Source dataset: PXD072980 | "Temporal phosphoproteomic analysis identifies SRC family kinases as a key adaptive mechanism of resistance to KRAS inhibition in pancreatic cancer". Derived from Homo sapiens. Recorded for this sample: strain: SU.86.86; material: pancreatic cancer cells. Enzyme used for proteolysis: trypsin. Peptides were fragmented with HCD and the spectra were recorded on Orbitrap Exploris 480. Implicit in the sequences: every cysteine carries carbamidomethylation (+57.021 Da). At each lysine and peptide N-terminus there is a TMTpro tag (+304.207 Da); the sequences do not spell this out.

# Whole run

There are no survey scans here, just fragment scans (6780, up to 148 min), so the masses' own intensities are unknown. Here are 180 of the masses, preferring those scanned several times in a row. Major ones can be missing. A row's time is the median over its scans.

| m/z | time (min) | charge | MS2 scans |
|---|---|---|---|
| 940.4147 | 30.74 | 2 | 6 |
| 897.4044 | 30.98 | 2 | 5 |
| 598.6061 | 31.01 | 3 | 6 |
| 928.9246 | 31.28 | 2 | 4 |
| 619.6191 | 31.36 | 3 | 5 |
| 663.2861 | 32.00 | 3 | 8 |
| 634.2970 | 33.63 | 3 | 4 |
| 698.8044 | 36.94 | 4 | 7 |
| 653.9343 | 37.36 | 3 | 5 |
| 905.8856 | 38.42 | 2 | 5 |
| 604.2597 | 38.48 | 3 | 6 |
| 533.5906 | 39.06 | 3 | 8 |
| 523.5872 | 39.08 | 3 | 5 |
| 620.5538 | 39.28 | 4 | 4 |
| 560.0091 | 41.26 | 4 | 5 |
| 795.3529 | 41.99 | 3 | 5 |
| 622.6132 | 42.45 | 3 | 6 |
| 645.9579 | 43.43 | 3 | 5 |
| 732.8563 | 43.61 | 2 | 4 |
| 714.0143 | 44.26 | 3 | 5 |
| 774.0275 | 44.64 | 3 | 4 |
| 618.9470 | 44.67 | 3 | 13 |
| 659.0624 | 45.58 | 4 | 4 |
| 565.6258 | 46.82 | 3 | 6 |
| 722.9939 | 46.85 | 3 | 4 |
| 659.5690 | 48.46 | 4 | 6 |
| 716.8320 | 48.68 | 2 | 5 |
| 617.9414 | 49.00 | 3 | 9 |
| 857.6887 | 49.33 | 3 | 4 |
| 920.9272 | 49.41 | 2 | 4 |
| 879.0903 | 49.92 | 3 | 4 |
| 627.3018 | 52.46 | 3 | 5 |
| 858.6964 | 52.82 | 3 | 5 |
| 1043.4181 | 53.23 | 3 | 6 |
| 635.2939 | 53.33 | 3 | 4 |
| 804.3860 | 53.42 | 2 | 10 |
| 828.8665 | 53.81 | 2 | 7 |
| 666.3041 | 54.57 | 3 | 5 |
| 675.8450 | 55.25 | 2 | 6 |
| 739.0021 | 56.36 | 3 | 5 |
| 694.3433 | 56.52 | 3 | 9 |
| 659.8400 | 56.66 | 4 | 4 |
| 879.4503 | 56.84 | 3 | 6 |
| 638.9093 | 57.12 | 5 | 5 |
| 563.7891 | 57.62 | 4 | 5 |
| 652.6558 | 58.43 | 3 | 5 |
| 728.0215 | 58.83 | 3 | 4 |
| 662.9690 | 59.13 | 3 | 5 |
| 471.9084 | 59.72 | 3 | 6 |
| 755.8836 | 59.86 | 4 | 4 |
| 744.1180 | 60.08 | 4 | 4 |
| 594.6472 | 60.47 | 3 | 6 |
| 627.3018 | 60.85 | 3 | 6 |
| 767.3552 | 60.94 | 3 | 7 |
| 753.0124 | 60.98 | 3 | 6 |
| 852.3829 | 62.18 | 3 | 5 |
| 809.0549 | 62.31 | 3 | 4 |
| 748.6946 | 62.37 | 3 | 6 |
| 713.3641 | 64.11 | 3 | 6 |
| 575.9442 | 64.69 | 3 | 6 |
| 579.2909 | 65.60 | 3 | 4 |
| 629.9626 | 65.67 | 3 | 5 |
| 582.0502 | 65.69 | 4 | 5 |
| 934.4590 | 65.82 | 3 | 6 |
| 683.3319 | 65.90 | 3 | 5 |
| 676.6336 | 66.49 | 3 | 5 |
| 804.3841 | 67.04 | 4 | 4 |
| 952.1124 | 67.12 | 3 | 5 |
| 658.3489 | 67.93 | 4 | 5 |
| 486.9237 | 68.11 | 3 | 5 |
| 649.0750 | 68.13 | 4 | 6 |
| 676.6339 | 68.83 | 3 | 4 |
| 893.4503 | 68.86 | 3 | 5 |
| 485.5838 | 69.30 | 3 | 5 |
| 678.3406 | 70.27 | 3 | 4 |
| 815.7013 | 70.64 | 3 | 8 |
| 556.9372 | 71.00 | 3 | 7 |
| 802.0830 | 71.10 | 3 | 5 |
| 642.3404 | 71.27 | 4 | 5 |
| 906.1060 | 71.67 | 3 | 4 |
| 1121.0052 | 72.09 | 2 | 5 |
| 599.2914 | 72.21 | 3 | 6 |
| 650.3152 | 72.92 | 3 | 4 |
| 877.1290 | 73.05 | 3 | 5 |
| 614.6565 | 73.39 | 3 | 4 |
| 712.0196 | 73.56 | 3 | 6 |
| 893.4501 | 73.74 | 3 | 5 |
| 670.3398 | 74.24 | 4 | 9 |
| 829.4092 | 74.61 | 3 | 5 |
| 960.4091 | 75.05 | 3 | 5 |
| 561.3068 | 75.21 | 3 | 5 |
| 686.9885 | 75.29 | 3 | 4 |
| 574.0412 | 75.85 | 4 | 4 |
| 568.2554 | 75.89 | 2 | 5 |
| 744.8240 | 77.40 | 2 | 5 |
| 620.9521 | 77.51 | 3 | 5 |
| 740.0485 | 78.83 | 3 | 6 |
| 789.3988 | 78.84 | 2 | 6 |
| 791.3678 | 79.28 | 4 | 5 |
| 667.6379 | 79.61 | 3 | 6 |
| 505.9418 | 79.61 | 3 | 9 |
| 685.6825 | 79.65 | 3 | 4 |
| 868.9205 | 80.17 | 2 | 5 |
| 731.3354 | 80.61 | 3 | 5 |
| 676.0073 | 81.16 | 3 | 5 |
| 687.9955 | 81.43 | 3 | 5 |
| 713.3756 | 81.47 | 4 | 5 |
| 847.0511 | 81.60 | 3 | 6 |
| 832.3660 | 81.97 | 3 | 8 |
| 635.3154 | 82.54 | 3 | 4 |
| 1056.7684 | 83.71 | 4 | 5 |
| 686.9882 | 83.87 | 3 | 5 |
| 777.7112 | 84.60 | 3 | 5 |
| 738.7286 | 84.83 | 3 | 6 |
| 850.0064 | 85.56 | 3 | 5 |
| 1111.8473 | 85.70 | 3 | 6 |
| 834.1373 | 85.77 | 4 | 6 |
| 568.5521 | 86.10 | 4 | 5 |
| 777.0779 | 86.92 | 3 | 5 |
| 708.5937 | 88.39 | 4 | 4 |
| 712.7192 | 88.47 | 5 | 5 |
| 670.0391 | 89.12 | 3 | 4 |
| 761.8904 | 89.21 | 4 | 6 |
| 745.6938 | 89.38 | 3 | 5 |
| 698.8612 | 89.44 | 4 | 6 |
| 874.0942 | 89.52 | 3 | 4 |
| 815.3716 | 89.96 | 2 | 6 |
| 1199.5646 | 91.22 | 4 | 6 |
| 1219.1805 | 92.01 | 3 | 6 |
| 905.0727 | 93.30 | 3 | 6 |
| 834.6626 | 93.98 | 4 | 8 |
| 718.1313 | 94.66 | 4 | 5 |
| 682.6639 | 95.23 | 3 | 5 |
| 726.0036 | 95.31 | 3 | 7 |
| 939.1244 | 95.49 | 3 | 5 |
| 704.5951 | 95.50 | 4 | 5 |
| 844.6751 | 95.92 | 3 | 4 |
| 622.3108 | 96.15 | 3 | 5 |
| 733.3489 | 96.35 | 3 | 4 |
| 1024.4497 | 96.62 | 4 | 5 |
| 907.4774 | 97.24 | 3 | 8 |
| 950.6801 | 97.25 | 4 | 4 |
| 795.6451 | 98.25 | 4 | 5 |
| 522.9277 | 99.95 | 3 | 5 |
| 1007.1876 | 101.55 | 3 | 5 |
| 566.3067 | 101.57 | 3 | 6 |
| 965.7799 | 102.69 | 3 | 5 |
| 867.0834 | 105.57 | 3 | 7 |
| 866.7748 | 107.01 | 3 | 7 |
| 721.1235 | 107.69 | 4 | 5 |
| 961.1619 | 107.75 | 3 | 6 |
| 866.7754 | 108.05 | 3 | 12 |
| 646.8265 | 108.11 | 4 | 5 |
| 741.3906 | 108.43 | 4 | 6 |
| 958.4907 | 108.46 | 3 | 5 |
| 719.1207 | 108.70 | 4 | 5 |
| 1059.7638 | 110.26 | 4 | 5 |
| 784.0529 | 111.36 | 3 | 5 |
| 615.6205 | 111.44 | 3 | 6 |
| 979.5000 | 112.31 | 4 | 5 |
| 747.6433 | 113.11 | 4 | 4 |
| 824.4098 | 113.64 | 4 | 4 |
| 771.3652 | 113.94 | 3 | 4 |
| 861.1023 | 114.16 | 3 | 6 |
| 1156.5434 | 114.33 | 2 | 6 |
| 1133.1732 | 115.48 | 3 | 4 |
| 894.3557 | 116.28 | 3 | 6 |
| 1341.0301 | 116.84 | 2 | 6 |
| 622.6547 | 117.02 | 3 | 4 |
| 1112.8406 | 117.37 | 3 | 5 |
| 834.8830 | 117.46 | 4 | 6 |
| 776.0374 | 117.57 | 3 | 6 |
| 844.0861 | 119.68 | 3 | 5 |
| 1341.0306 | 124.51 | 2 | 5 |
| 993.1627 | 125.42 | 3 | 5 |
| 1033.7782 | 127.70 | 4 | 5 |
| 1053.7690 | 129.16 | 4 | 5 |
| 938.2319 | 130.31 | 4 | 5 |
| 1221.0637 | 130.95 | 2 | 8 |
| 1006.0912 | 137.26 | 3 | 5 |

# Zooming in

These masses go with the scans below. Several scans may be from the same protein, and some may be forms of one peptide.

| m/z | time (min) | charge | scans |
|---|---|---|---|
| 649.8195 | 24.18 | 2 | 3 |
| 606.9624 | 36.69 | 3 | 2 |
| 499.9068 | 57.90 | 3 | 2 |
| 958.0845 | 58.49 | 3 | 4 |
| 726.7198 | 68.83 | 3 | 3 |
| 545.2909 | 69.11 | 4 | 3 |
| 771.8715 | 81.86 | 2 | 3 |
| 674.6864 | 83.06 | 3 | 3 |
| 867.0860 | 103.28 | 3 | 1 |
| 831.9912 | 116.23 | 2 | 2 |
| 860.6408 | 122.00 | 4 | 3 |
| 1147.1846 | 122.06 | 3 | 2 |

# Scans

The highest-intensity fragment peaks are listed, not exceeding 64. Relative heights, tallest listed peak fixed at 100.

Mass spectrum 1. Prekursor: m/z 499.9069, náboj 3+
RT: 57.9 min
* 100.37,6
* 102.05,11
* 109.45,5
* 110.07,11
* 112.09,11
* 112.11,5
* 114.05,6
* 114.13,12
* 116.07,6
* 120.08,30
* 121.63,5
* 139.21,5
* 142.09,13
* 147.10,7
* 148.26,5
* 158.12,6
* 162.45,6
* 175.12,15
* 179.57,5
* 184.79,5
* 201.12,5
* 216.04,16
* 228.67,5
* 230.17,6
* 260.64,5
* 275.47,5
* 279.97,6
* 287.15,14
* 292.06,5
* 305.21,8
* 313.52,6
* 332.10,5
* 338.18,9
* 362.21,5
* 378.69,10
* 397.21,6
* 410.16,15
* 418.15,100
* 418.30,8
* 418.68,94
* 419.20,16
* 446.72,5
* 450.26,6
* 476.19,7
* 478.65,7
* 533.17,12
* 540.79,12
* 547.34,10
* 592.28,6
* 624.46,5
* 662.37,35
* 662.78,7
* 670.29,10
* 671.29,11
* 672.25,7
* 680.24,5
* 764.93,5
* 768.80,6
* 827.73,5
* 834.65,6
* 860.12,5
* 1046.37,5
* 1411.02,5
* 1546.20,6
Fragment matches: 175.12 is y1; 418.15 is y2; 533.17 is y3; 418.68 is y5++; 476.19 is y6++; 418.30 is b1; 547.34 is b2; 662.37 is b3; 540.79 is b6++; 672.25 is y4-NH3; 410.16 is y5-NH3++; 419.20 is internal DFR; 102.05 is imm(E); 112.09 is imm(R-NH3); 120.08 is imm(F); 216.04 is imm(Y(ph)); 305.21 is whole tag
Ranked matches:
  LEDFRDY[Phospho]R - 99%

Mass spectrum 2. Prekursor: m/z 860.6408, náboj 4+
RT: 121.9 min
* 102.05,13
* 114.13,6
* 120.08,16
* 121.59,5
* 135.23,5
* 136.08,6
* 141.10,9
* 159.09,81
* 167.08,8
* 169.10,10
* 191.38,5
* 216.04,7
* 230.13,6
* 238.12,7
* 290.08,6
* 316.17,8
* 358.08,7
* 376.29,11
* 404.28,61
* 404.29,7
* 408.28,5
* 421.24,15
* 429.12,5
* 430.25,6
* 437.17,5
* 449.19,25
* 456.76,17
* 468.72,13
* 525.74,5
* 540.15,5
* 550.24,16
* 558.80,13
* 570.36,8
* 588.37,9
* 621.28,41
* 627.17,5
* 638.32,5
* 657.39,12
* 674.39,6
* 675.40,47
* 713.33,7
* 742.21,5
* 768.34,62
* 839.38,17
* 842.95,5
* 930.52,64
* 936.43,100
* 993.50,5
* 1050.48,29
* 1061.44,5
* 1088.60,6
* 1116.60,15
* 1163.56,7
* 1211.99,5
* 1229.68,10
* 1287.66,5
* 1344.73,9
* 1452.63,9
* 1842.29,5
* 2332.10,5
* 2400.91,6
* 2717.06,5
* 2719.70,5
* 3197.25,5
Fragment matches: 449.19 is y4; 550.24 is y5; 621.28 is y6; 768.34 is y7; 839.38 is y8; 936.43 is y9; 468.72 is y9++; 1050.48 is y10; 525.74 is y10++; 1163.56 is y11; 1452.63 is y13; 404.28 is b1; 588.37 is b3; 675.40 is b4; 930.52 is b7; 1116.60 is b8; 1229.68 is b9; 570.36 is b3-H2O; 657.39 is b4-H2O; 376.29 is a1; 1088.60 is a8; 141.10 is internal PA-CO; 169.10 is internal PA; 290.08 is internal CE; 316.17 is internal PAF; 358.08 is internal NY[Phospho]; 429.12 is internal ANY[Phospho]; 102.05 is imm(E); 120.08 is imm(F); 136.08 is imm(Y); 159.09 is imm(W); 216.04 is imm(Y(ph))
Ranked matches:
  VPSSPSAWLNSEANY[Phospho]CELNPAFATGCGR - 85%
  VPSSPSAWLNS[Phospho]EANYCELNPAFATGCGR - 15%
These differ only in where the modification sits.

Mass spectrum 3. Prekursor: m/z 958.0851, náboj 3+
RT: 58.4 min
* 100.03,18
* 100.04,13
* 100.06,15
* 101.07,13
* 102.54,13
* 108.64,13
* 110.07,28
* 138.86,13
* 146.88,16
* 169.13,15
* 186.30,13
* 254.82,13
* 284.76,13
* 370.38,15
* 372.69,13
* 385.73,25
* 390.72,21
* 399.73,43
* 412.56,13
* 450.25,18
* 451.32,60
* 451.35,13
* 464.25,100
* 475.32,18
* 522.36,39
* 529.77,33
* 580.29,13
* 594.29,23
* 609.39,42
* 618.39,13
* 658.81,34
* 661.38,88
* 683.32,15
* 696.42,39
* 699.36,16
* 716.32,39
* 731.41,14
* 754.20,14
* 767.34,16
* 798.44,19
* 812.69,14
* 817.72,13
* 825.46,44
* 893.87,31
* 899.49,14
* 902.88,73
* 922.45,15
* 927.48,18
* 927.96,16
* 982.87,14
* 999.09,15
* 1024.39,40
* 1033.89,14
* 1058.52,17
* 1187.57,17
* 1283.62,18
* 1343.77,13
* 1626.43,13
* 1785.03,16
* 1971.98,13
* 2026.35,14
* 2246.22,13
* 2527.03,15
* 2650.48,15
Fragment matches: 451.32 is y1; 522.36 is y2; 609.39 is y3; 696.42 is y4; 825.46 is y5; 475.32 is b2; 661.38 is b4; 798.44 is b5; 399.73 is b5++; 927.48 is b6; 464.25 is b6++; 1058.52 is b7; 529.77 is b7++; 1187.57 is b8; 594.29 is b8++; 658.81 is b9++; 716.32 is b10++; 902.88 is b13++; 1024.39 is b14++; 390.72 is b5-H2O++; 893.87 is b13-H2O++; 899.49 is a6; 110.07 is imm(H)
Ranked matches:
  GLGEHEMEEDEEDY[Phospho]ESSAK - 99%

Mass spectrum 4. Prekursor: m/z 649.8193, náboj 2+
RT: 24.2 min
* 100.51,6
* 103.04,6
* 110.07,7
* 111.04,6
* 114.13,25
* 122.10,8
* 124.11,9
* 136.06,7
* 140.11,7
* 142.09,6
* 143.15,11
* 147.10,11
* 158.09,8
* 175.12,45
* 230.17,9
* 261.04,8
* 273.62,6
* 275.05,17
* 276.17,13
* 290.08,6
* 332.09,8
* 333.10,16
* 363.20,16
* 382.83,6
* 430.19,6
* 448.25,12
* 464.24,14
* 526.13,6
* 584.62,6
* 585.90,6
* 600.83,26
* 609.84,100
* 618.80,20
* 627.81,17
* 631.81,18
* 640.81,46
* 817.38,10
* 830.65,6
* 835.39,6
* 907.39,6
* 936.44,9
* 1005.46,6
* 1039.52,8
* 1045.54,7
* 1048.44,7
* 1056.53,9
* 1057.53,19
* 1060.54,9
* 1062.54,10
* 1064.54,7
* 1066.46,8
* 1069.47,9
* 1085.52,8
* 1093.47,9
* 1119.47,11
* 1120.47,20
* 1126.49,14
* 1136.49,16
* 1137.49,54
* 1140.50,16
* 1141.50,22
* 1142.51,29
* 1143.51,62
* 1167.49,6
Fragment matches: 175.12 is y1; 276.17 is y2; 363.20 is y3; 464.24 is y4; 907.39 is y7; 835.39 is b4; 936.44 is b5; 158.09 is y1-NH3; 817.38 is b4-H2O; 1005.46 is b6-H2O; 600.83 is parent-H3PO4++; 640.81 is parent-H2O++
Ranked matches:
  SY[Phospho]VTTSTR - 99%

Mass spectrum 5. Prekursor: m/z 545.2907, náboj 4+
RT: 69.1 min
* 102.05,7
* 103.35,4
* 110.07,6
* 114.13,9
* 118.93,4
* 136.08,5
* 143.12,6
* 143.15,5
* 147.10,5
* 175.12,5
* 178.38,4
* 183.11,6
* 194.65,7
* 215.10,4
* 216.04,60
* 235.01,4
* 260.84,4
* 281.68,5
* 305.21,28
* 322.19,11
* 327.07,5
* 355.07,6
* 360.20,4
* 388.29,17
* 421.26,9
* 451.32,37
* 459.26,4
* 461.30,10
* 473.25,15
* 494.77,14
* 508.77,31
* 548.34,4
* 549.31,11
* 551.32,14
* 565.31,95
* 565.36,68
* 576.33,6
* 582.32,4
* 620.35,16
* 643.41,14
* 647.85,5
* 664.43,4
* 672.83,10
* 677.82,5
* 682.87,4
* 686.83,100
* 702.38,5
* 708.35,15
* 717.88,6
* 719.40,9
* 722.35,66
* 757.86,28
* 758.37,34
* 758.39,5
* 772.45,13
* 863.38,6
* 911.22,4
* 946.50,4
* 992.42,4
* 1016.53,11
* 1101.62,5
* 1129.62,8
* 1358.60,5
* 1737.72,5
Fragment matches: 451.32 is y1; 565.36 is y2; 664.43 is y3; 719.40 is b3; 360.20 is b3++; 473.25 is b5++; 1016.53 is b6; 508.77 is b6++; 1129.62 is b7; 565.31 is b7++; 686.83 is b8++; 722.35 is b9++; 757.86 is b10++; 548.34 is y2-NH3; 702.38 is b3-NH3; 677.82 is b8-H2O++; 1101.62 is a7; 102.05 is imm(E); 136.08 is imm(Y); 216.04 is imm(Y(ph)); 305.21 is whole tag; 758.37 is b10++ M+1
Ranked matches:
  REEPEALY[Phospho]AAVNK - 99%

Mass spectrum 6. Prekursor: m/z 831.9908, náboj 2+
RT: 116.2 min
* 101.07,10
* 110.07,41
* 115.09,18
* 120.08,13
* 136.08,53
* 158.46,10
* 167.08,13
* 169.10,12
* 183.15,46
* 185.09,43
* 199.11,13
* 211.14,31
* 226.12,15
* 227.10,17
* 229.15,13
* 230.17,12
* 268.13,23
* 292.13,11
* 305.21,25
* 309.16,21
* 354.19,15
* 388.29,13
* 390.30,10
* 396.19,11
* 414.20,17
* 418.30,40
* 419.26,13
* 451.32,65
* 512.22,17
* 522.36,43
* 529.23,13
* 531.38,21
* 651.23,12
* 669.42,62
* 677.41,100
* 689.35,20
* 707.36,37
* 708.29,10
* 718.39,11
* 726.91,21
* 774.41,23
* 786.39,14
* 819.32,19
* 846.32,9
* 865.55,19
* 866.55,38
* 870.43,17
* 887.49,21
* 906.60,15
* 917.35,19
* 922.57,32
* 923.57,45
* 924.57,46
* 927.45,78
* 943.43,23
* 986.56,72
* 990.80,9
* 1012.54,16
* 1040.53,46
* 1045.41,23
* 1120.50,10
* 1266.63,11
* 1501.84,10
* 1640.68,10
Fragment matches: 451.32 is y1; 677.41 is y3; 418.30 is b1; 531.38 is b2; 774.41 is b3; 887.49 is b4; 986.56 is b5; 390.30 is a1; 136.08 is imm(Y); 305.21 is whole tag
Ranked matches:
  LIY[Phospho]LVPEK - 99%

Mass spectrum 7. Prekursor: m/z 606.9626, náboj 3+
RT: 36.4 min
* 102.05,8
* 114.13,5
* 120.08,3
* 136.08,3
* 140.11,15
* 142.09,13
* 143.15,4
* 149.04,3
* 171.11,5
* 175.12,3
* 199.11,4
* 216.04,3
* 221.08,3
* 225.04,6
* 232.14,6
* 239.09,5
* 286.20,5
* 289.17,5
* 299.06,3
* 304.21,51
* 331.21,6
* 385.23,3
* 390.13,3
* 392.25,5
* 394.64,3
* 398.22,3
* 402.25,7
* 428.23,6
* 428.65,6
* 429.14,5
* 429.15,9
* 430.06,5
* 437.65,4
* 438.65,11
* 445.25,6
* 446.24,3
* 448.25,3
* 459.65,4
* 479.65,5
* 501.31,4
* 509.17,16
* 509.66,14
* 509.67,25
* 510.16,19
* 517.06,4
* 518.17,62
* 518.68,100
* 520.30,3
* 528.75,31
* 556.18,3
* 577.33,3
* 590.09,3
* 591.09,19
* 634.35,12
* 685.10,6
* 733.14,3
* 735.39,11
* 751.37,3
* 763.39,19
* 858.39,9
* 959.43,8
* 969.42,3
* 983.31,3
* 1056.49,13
Fragment matches: 175.12 is y1; 232.14 is y2; 331.21 is y3; 402.25 is y4; 501.31 is y5; 858.39 is y7; 959.43 is y8; 1056.49 is y9; 528.75 is y9++; 392.25 is b1; 520.30 is b2; 577.33 is b3; 634.35 is b4; 763.39 is b5; 735.39 is a5; 556.18 is internal PTY[Phospho]N; 102.05 is imm(E); 136.08 is imm(Y); 216.04 is imm(Y(ph))
Ranked matches:
  SQGGEPTY[Phospho]NVAVGR - 99%

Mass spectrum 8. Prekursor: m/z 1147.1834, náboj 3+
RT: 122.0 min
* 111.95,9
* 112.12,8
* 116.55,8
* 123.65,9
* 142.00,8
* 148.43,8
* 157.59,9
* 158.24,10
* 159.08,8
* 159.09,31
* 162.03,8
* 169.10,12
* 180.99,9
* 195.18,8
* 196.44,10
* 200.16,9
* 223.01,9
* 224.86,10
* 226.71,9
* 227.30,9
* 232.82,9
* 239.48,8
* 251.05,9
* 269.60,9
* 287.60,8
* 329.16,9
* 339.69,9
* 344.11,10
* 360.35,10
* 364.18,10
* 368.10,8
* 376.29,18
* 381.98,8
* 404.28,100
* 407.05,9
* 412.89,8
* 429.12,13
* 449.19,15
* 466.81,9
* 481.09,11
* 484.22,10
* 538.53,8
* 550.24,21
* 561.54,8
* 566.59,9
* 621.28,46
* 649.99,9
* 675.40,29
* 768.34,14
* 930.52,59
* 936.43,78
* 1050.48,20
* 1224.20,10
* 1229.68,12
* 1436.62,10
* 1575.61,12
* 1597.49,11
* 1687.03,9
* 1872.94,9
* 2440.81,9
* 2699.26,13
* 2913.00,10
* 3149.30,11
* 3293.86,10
Same neutral mass as scan 2, in a different charge state and at about the same time. Recurring here: that scan's b7, b9, y4, y5, y6, y7, y9 and y10.
Fragment matches: 449.19 is y4; 550.24 is y5; 621.28 is y6; 768.34 is y7; 936.43 is y9; 1050.48 is y10; 404.28 is b1; 675.40 is b4; 930.52 is b7; 1229.68 is b9; 376.29 is a1; 169.10 is internal PA; 429.12 is internal ANY[Phospho]; 159.09 is imm(W)
Ranked matches:
  VPSSPSAWLNSEANY[Phospho]CELNPAFATGCGR - 80%
  VPSSPSAWLNS[Phospho]EANYCELNPAFATGCGR - 5%
These differ only in where the modification sits.

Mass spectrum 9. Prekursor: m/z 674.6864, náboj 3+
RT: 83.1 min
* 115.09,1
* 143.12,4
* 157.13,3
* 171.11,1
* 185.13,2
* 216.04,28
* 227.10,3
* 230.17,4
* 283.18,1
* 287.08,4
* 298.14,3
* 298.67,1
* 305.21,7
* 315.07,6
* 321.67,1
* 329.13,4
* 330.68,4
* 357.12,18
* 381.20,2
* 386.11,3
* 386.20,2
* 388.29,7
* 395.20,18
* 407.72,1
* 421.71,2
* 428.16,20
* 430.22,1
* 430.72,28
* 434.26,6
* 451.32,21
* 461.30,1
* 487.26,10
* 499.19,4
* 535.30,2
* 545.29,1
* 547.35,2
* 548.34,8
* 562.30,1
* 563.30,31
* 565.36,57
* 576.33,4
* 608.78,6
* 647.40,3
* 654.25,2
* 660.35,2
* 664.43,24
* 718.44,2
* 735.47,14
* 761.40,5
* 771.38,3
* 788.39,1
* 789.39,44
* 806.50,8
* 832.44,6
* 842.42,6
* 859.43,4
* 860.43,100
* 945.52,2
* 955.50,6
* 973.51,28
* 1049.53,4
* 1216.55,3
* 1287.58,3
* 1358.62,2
Relative to scan 5, this peptide measures about 156.10 Da lighter. The peaks in common include that scan's y1, y2 and y3. Moved by the same mass: scan 5's b3 to 563.30 (b2 here), b6 to 860.43 (b5 here), b7 to 973.51 (b6 here).
Fragment matches: 451.32 is y1; 565.36 is y2; 283.18 is y2++; 664.43 is y3; 735.47 is y4; 806.50 is y5; 1049.53 is y6; 434.26 is b1; 563.30 is b2; 660.35 is b3; 789.39 is b4; 860.43 is b5; 973.51 is b6; 1216.55 is b7; 1287.58 is b8; 1358.62 is b9; 547.35 is y2-H2O; 548.34 is y2-NH3; 647.40 is y3-NH3; 718.44 is y4-NH3; 545.29 is b2-H2O; 771.38 is b4-H2O; 842.42 is b5-H2O; 955.50 is b6-H2O; 535.30 is a2; 761.40 is a4; 832.44 is a5; 945.52 is a6; 143.12 is internal AV-CO; 157.13 is internal AL-CO; 171.11 is internal AV; 185.13 is internal AL; 227.10 is internal EP; 287.08 is internal Y[Phospho]A-CO; 298.14 is internal PEA; 315.07 is internal Y[Phospho]A; 329.13 is internal LY[Phospho]-CO; 357.12 is internal LY[Phospho]; 386.11 is internal Y[Phospho]AA; 428.16 is internal ALY[Phospho]; 499.19 is internal ALY[Phospho]A; 654.25 is internal PEALY[Phospho]; 216.04 is imm(Y(ph)); 305.21 is whole tag
Ranked matches:
  EEPEALY[Phospho]AAVNK - 99%

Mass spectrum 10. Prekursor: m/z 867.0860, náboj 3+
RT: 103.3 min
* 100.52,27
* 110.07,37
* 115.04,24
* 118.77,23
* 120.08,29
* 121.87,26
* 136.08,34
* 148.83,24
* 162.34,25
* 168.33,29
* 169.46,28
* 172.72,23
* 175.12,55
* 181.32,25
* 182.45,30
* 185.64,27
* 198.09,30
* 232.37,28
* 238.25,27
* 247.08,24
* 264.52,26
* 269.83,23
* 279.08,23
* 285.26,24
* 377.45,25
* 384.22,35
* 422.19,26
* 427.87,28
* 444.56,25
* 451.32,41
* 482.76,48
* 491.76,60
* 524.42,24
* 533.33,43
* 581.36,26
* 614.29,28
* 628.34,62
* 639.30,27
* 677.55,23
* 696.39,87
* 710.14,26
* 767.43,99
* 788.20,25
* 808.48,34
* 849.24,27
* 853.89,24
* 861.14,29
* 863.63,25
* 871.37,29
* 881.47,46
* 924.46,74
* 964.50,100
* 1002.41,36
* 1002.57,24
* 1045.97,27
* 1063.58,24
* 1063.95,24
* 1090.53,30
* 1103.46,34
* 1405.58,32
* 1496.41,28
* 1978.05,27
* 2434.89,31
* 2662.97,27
Fragment matches: 175.12 is y1; 628.34 is y6; 871.37 is y7; 1002.41 is y8; 1103.46 is y9; 1405.58 is y13; 533.33 is b2; 696.39 is b3; 767.43 is b4; 881.47 is b5; 964.50 is b6-H2O; 1063.58 is b7-H2O; 136.08 is imm(Y)
Ranked matches:
  DLYANTVLSGGTTMY[Phospho]PGIADR - 99%

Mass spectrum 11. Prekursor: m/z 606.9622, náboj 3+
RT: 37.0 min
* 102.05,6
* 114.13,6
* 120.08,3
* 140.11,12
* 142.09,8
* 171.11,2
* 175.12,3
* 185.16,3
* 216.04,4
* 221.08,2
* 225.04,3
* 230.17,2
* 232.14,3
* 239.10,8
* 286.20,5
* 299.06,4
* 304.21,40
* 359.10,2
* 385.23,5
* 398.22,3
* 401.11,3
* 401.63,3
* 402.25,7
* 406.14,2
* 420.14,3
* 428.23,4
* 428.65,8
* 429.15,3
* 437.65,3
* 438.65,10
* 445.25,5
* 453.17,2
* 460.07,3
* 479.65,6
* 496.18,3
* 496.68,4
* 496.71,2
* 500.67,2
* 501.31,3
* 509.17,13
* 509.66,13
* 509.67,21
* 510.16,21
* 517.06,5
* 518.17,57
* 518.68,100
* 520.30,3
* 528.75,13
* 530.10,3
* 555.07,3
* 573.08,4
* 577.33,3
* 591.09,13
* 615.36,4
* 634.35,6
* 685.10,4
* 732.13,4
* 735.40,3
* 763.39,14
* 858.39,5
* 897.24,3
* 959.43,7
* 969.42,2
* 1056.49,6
The same precursor as scan 7. Shared peaks include scan 7's y1, y2, y4, y5, y7, y8, y9 and y9++.
Fragment matches: 175.12 is y1; 232.14 is y2; 402.25 is y4; 501.31 is y5; 615.36 is y6; 858.39 is y7; 959.43 is y8; 1056.49 is y9; 528.75 is y9++; 520.30 is b2; 577.33 is b3; 634.35 is b4; 763.39 is b5; 735.40 is a5; 102.05 is imm(E); 216.04 is imm(Y(ph))
Ranked matches:
  SQGGEPTY[Phospho]NVAVGR - 90%

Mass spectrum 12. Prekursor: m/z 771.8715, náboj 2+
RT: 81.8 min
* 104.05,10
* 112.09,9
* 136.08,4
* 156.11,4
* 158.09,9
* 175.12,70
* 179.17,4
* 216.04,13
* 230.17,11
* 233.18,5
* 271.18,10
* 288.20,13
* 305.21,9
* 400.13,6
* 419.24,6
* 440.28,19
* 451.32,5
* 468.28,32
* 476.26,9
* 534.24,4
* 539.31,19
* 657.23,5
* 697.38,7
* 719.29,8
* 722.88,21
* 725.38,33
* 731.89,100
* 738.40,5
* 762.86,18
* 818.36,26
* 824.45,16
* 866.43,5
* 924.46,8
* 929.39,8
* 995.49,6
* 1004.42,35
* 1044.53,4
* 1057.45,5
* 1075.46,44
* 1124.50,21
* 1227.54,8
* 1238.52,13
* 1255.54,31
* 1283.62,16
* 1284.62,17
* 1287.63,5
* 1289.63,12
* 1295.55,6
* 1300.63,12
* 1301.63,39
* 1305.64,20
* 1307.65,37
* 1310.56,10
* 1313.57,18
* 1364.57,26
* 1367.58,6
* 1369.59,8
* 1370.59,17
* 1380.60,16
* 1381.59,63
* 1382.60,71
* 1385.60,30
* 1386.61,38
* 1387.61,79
Fragment matches: 175.12 is y1; 288.20 is y2; 419.24 is y3; 476.26 is y4; 719.29 is y5; 818.36 is y6; 1004.42 is y8; 1075.46 is y9; 468.28 is b1; 539.31 is b2; 725.38 is b4; 824.45 is b5; 1124.50 is b7; 1255.54 is b8; 158.09 is y1-NH3; 271.18 is y2-NH3; 929.39 is y7-H2O; 1057.45 is y9-H2O; 440.28 is a1; 697.38 is a4; 1227.54 is a8; 722.88 is parent-H3PO4++; 762.86 is parent-H2O++; 400.13 is internal VY[Phospho]G; 104.05 is imm(M); 112.09 is imm(R-NH3); 136.08 is imm(Y); 216.04 is imm(Y(ph)); 305.21 is whole tag
Ranked matches:
  YAGEVY[Phospho]GMIR - 99%

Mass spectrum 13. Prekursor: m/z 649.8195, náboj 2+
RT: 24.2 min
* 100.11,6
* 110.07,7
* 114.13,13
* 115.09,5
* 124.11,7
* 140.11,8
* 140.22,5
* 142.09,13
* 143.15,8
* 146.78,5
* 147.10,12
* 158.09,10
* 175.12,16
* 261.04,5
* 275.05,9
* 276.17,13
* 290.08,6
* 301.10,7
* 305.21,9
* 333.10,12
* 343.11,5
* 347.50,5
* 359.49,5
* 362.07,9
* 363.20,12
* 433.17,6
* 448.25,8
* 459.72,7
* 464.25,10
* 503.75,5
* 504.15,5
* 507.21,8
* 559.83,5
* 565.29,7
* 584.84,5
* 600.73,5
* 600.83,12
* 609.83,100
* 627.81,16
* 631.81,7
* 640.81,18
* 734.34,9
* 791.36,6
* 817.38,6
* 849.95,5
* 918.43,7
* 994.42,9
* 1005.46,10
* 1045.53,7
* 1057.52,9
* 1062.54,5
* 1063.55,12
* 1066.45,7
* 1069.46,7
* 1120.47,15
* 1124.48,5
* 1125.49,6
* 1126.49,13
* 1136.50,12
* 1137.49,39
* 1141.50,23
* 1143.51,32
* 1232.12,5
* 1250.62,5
Same precursor as scan 4 and at about the same time. Recurring here: scan 4's y1, y2, y3 and y4.
Fragment matches: 175.12 is y1; 276.17 is y2; 363.20 is y3; 464.25 is y4; 565.29 is y5; 734.34 is b3; 158.09 is y1-NH3; 817.38 is b4-H2O; 918.43 is b5-H2O; 1005.46 is b6-H2O; 600.83 is parent-H3PO4++; 640.81 is parent-H2O++; 305.21 is whole tag
Ranked matches:
  SY[Phospho]VTTSTR - 99%

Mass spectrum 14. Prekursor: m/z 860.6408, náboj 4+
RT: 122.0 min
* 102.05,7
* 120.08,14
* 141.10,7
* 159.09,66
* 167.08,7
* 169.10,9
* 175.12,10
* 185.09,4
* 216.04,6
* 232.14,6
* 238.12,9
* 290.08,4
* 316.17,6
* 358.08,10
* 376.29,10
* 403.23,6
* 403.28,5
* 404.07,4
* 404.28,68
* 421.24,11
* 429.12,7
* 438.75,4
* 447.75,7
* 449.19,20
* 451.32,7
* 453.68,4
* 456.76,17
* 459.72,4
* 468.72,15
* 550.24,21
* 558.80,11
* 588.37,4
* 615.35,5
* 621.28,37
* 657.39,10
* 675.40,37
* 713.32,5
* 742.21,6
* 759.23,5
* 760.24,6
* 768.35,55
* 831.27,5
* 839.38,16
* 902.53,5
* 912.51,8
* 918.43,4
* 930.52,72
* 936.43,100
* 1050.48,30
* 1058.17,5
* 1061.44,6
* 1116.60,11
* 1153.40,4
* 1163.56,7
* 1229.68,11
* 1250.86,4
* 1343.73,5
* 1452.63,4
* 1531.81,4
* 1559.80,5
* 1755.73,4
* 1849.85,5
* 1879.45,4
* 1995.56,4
Same precursor as scan 2 and at about the same time. Recurring here: that scan's y6, y7, y8, y9, y9++, y10, y11 and y13.
Fragment matches: 175.12 is y1; 232.14 is y2; 449.19 is y4; 550.24 is y5; 621.28 is y6; 768.35 is y7; 839.38 is y8; 936.43 is y9; 468.72 is y9++; 1050.48 is y10; 1163.56 is y11; 1452.63 is y13; 404.28 is b1; 588.37 is b3; 675.40 is b4; 930.52 is b7; 1116.60 is b8; 1229.68 is b9; 1343.73 is b10; 1559.80 is b12; 918.43 is y9-H2O; 459.72 is y9-H2O++; 657.39 is b4-H2O; 912.51 is b7-H2O; 376.29 is a1; 902.53 is a7; 1531.81 is a12; 141.10 is internal PA-CO; 167.08 is internal PS-H2O; 169.10 is internal PA; 185.09 is internal PS; 290.08 is internal CE; 316.17 is internal PAF; 358.08 is internal NY[Phospho]; 404.07 is internal Y[Phospho]C; 429.12 is internal ANY[Phospho]; 102.05 is imm(E); 120.08 is imm(F); 159.09 is imm(W); 216.04 is imm(Y(ph))
Ranked matches:
  VPSSPSAWLNSEANY[Phospho]CELNPAFATGCGR - 95%

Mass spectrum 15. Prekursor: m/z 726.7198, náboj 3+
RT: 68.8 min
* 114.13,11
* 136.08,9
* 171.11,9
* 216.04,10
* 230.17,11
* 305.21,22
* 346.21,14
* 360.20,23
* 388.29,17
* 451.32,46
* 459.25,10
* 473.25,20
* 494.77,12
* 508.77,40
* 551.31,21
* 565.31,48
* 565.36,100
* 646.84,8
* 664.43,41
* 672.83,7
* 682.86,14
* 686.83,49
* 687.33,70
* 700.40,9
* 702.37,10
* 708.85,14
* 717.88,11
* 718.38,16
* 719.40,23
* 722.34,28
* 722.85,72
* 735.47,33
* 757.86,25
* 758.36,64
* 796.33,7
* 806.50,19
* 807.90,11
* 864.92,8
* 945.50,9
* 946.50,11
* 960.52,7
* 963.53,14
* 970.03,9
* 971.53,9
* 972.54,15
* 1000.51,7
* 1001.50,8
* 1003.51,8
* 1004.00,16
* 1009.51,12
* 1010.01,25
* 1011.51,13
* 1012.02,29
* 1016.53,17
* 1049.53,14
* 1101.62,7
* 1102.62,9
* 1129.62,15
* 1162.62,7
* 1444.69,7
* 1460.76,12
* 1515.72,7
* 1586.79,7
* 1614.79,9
Same neutral mass as scan 5, in a different charge state and at about the same time. Shared peaks include scan 5's b7, b7++, b8++, b9++, b10++, y1, y2 and y3.
Fragment matches: 451.32 is y1; 565.36 is y2; 664.43 is y3; 735.47 is y4; 806.50 is y5; 1049.53 is y6; 1162.62 is y7; 719.40 is b3; 360.20 is b3++; 945.50 is b5; 473.25 is b5++; 1016.53 is b6; 508.77 is b6++; 1129.62 is b7; 565.31 is b7++; 686.83 is b8++; 722.34 is b9++; 757.86 is b10++; 702.37 is b3-NH3; 1101.62 is a7; 171.11 is internal AV; 136.08 is imm(Y); 216.04 is imm(Y(ph)); 305.21 is whole tag; 687.33 is b8++ M+1; 946.50 is b5 M+1; 1102.62 is a7 M+1
Ranked matches:
  REEPEALY[Phospho]AAVNK - 99%

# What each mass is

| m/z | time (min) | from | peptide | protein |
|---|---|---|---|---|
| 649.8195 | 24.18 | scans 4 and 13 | SY[Phospho]VTTSTR | VIM |
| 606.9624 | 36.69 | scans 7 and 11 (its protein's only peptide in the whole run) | SQGGEPTY[Phospho]NVAVGR | PFN2 (rests on one peptide) |
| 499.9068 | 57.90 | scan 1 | LEDFRDY[Phospho]R | ACTN4 (or a close relative) |
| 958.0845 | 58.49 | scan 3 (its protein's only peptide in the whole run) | GLGEHEMEEDEEDY[Phospho]ESSAK | LNPEP (rests on one peptide) |
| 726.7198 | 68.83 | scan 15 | REEPEALY[Phospho]AAVNK | ITSN2 |
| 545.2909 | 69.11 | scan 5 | REEPEALY[Phospho]AAVNK | ITSN2 |
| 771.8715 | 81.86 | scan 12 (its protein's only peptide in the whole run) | YAGEVY[Phospho]GMIR | PI4KA (rests on one peptide) |
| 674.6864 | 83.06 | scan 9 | EEPEALY[Phospho]AAVNK | ITSN2 |
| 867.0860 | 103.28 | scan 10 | DLYANTVLSGGTTMY[Phospho]PGIADR | ACTG1 (or a close relative) |
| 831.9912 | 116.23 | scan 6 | LIY[Phospho]LVPEK | ITSN2 |
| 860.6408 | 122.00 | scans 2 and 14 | VPSSPSAWLNSEANY[Phospho]CELNPAFATGCGR | BCAR3 |
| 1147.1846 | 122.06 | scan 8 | VPSSPSAWLNSEANY[Phospho]CELNPAFATGCGR (site uncertain) | BCAR3 |

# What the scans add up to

- Scans 5, 6, 9 and 15: 3 peptides of Intersectin-2 (ITSN2, Q9NZM3). These scans cover residues 551-558 and 961-973 of its 1697 residues.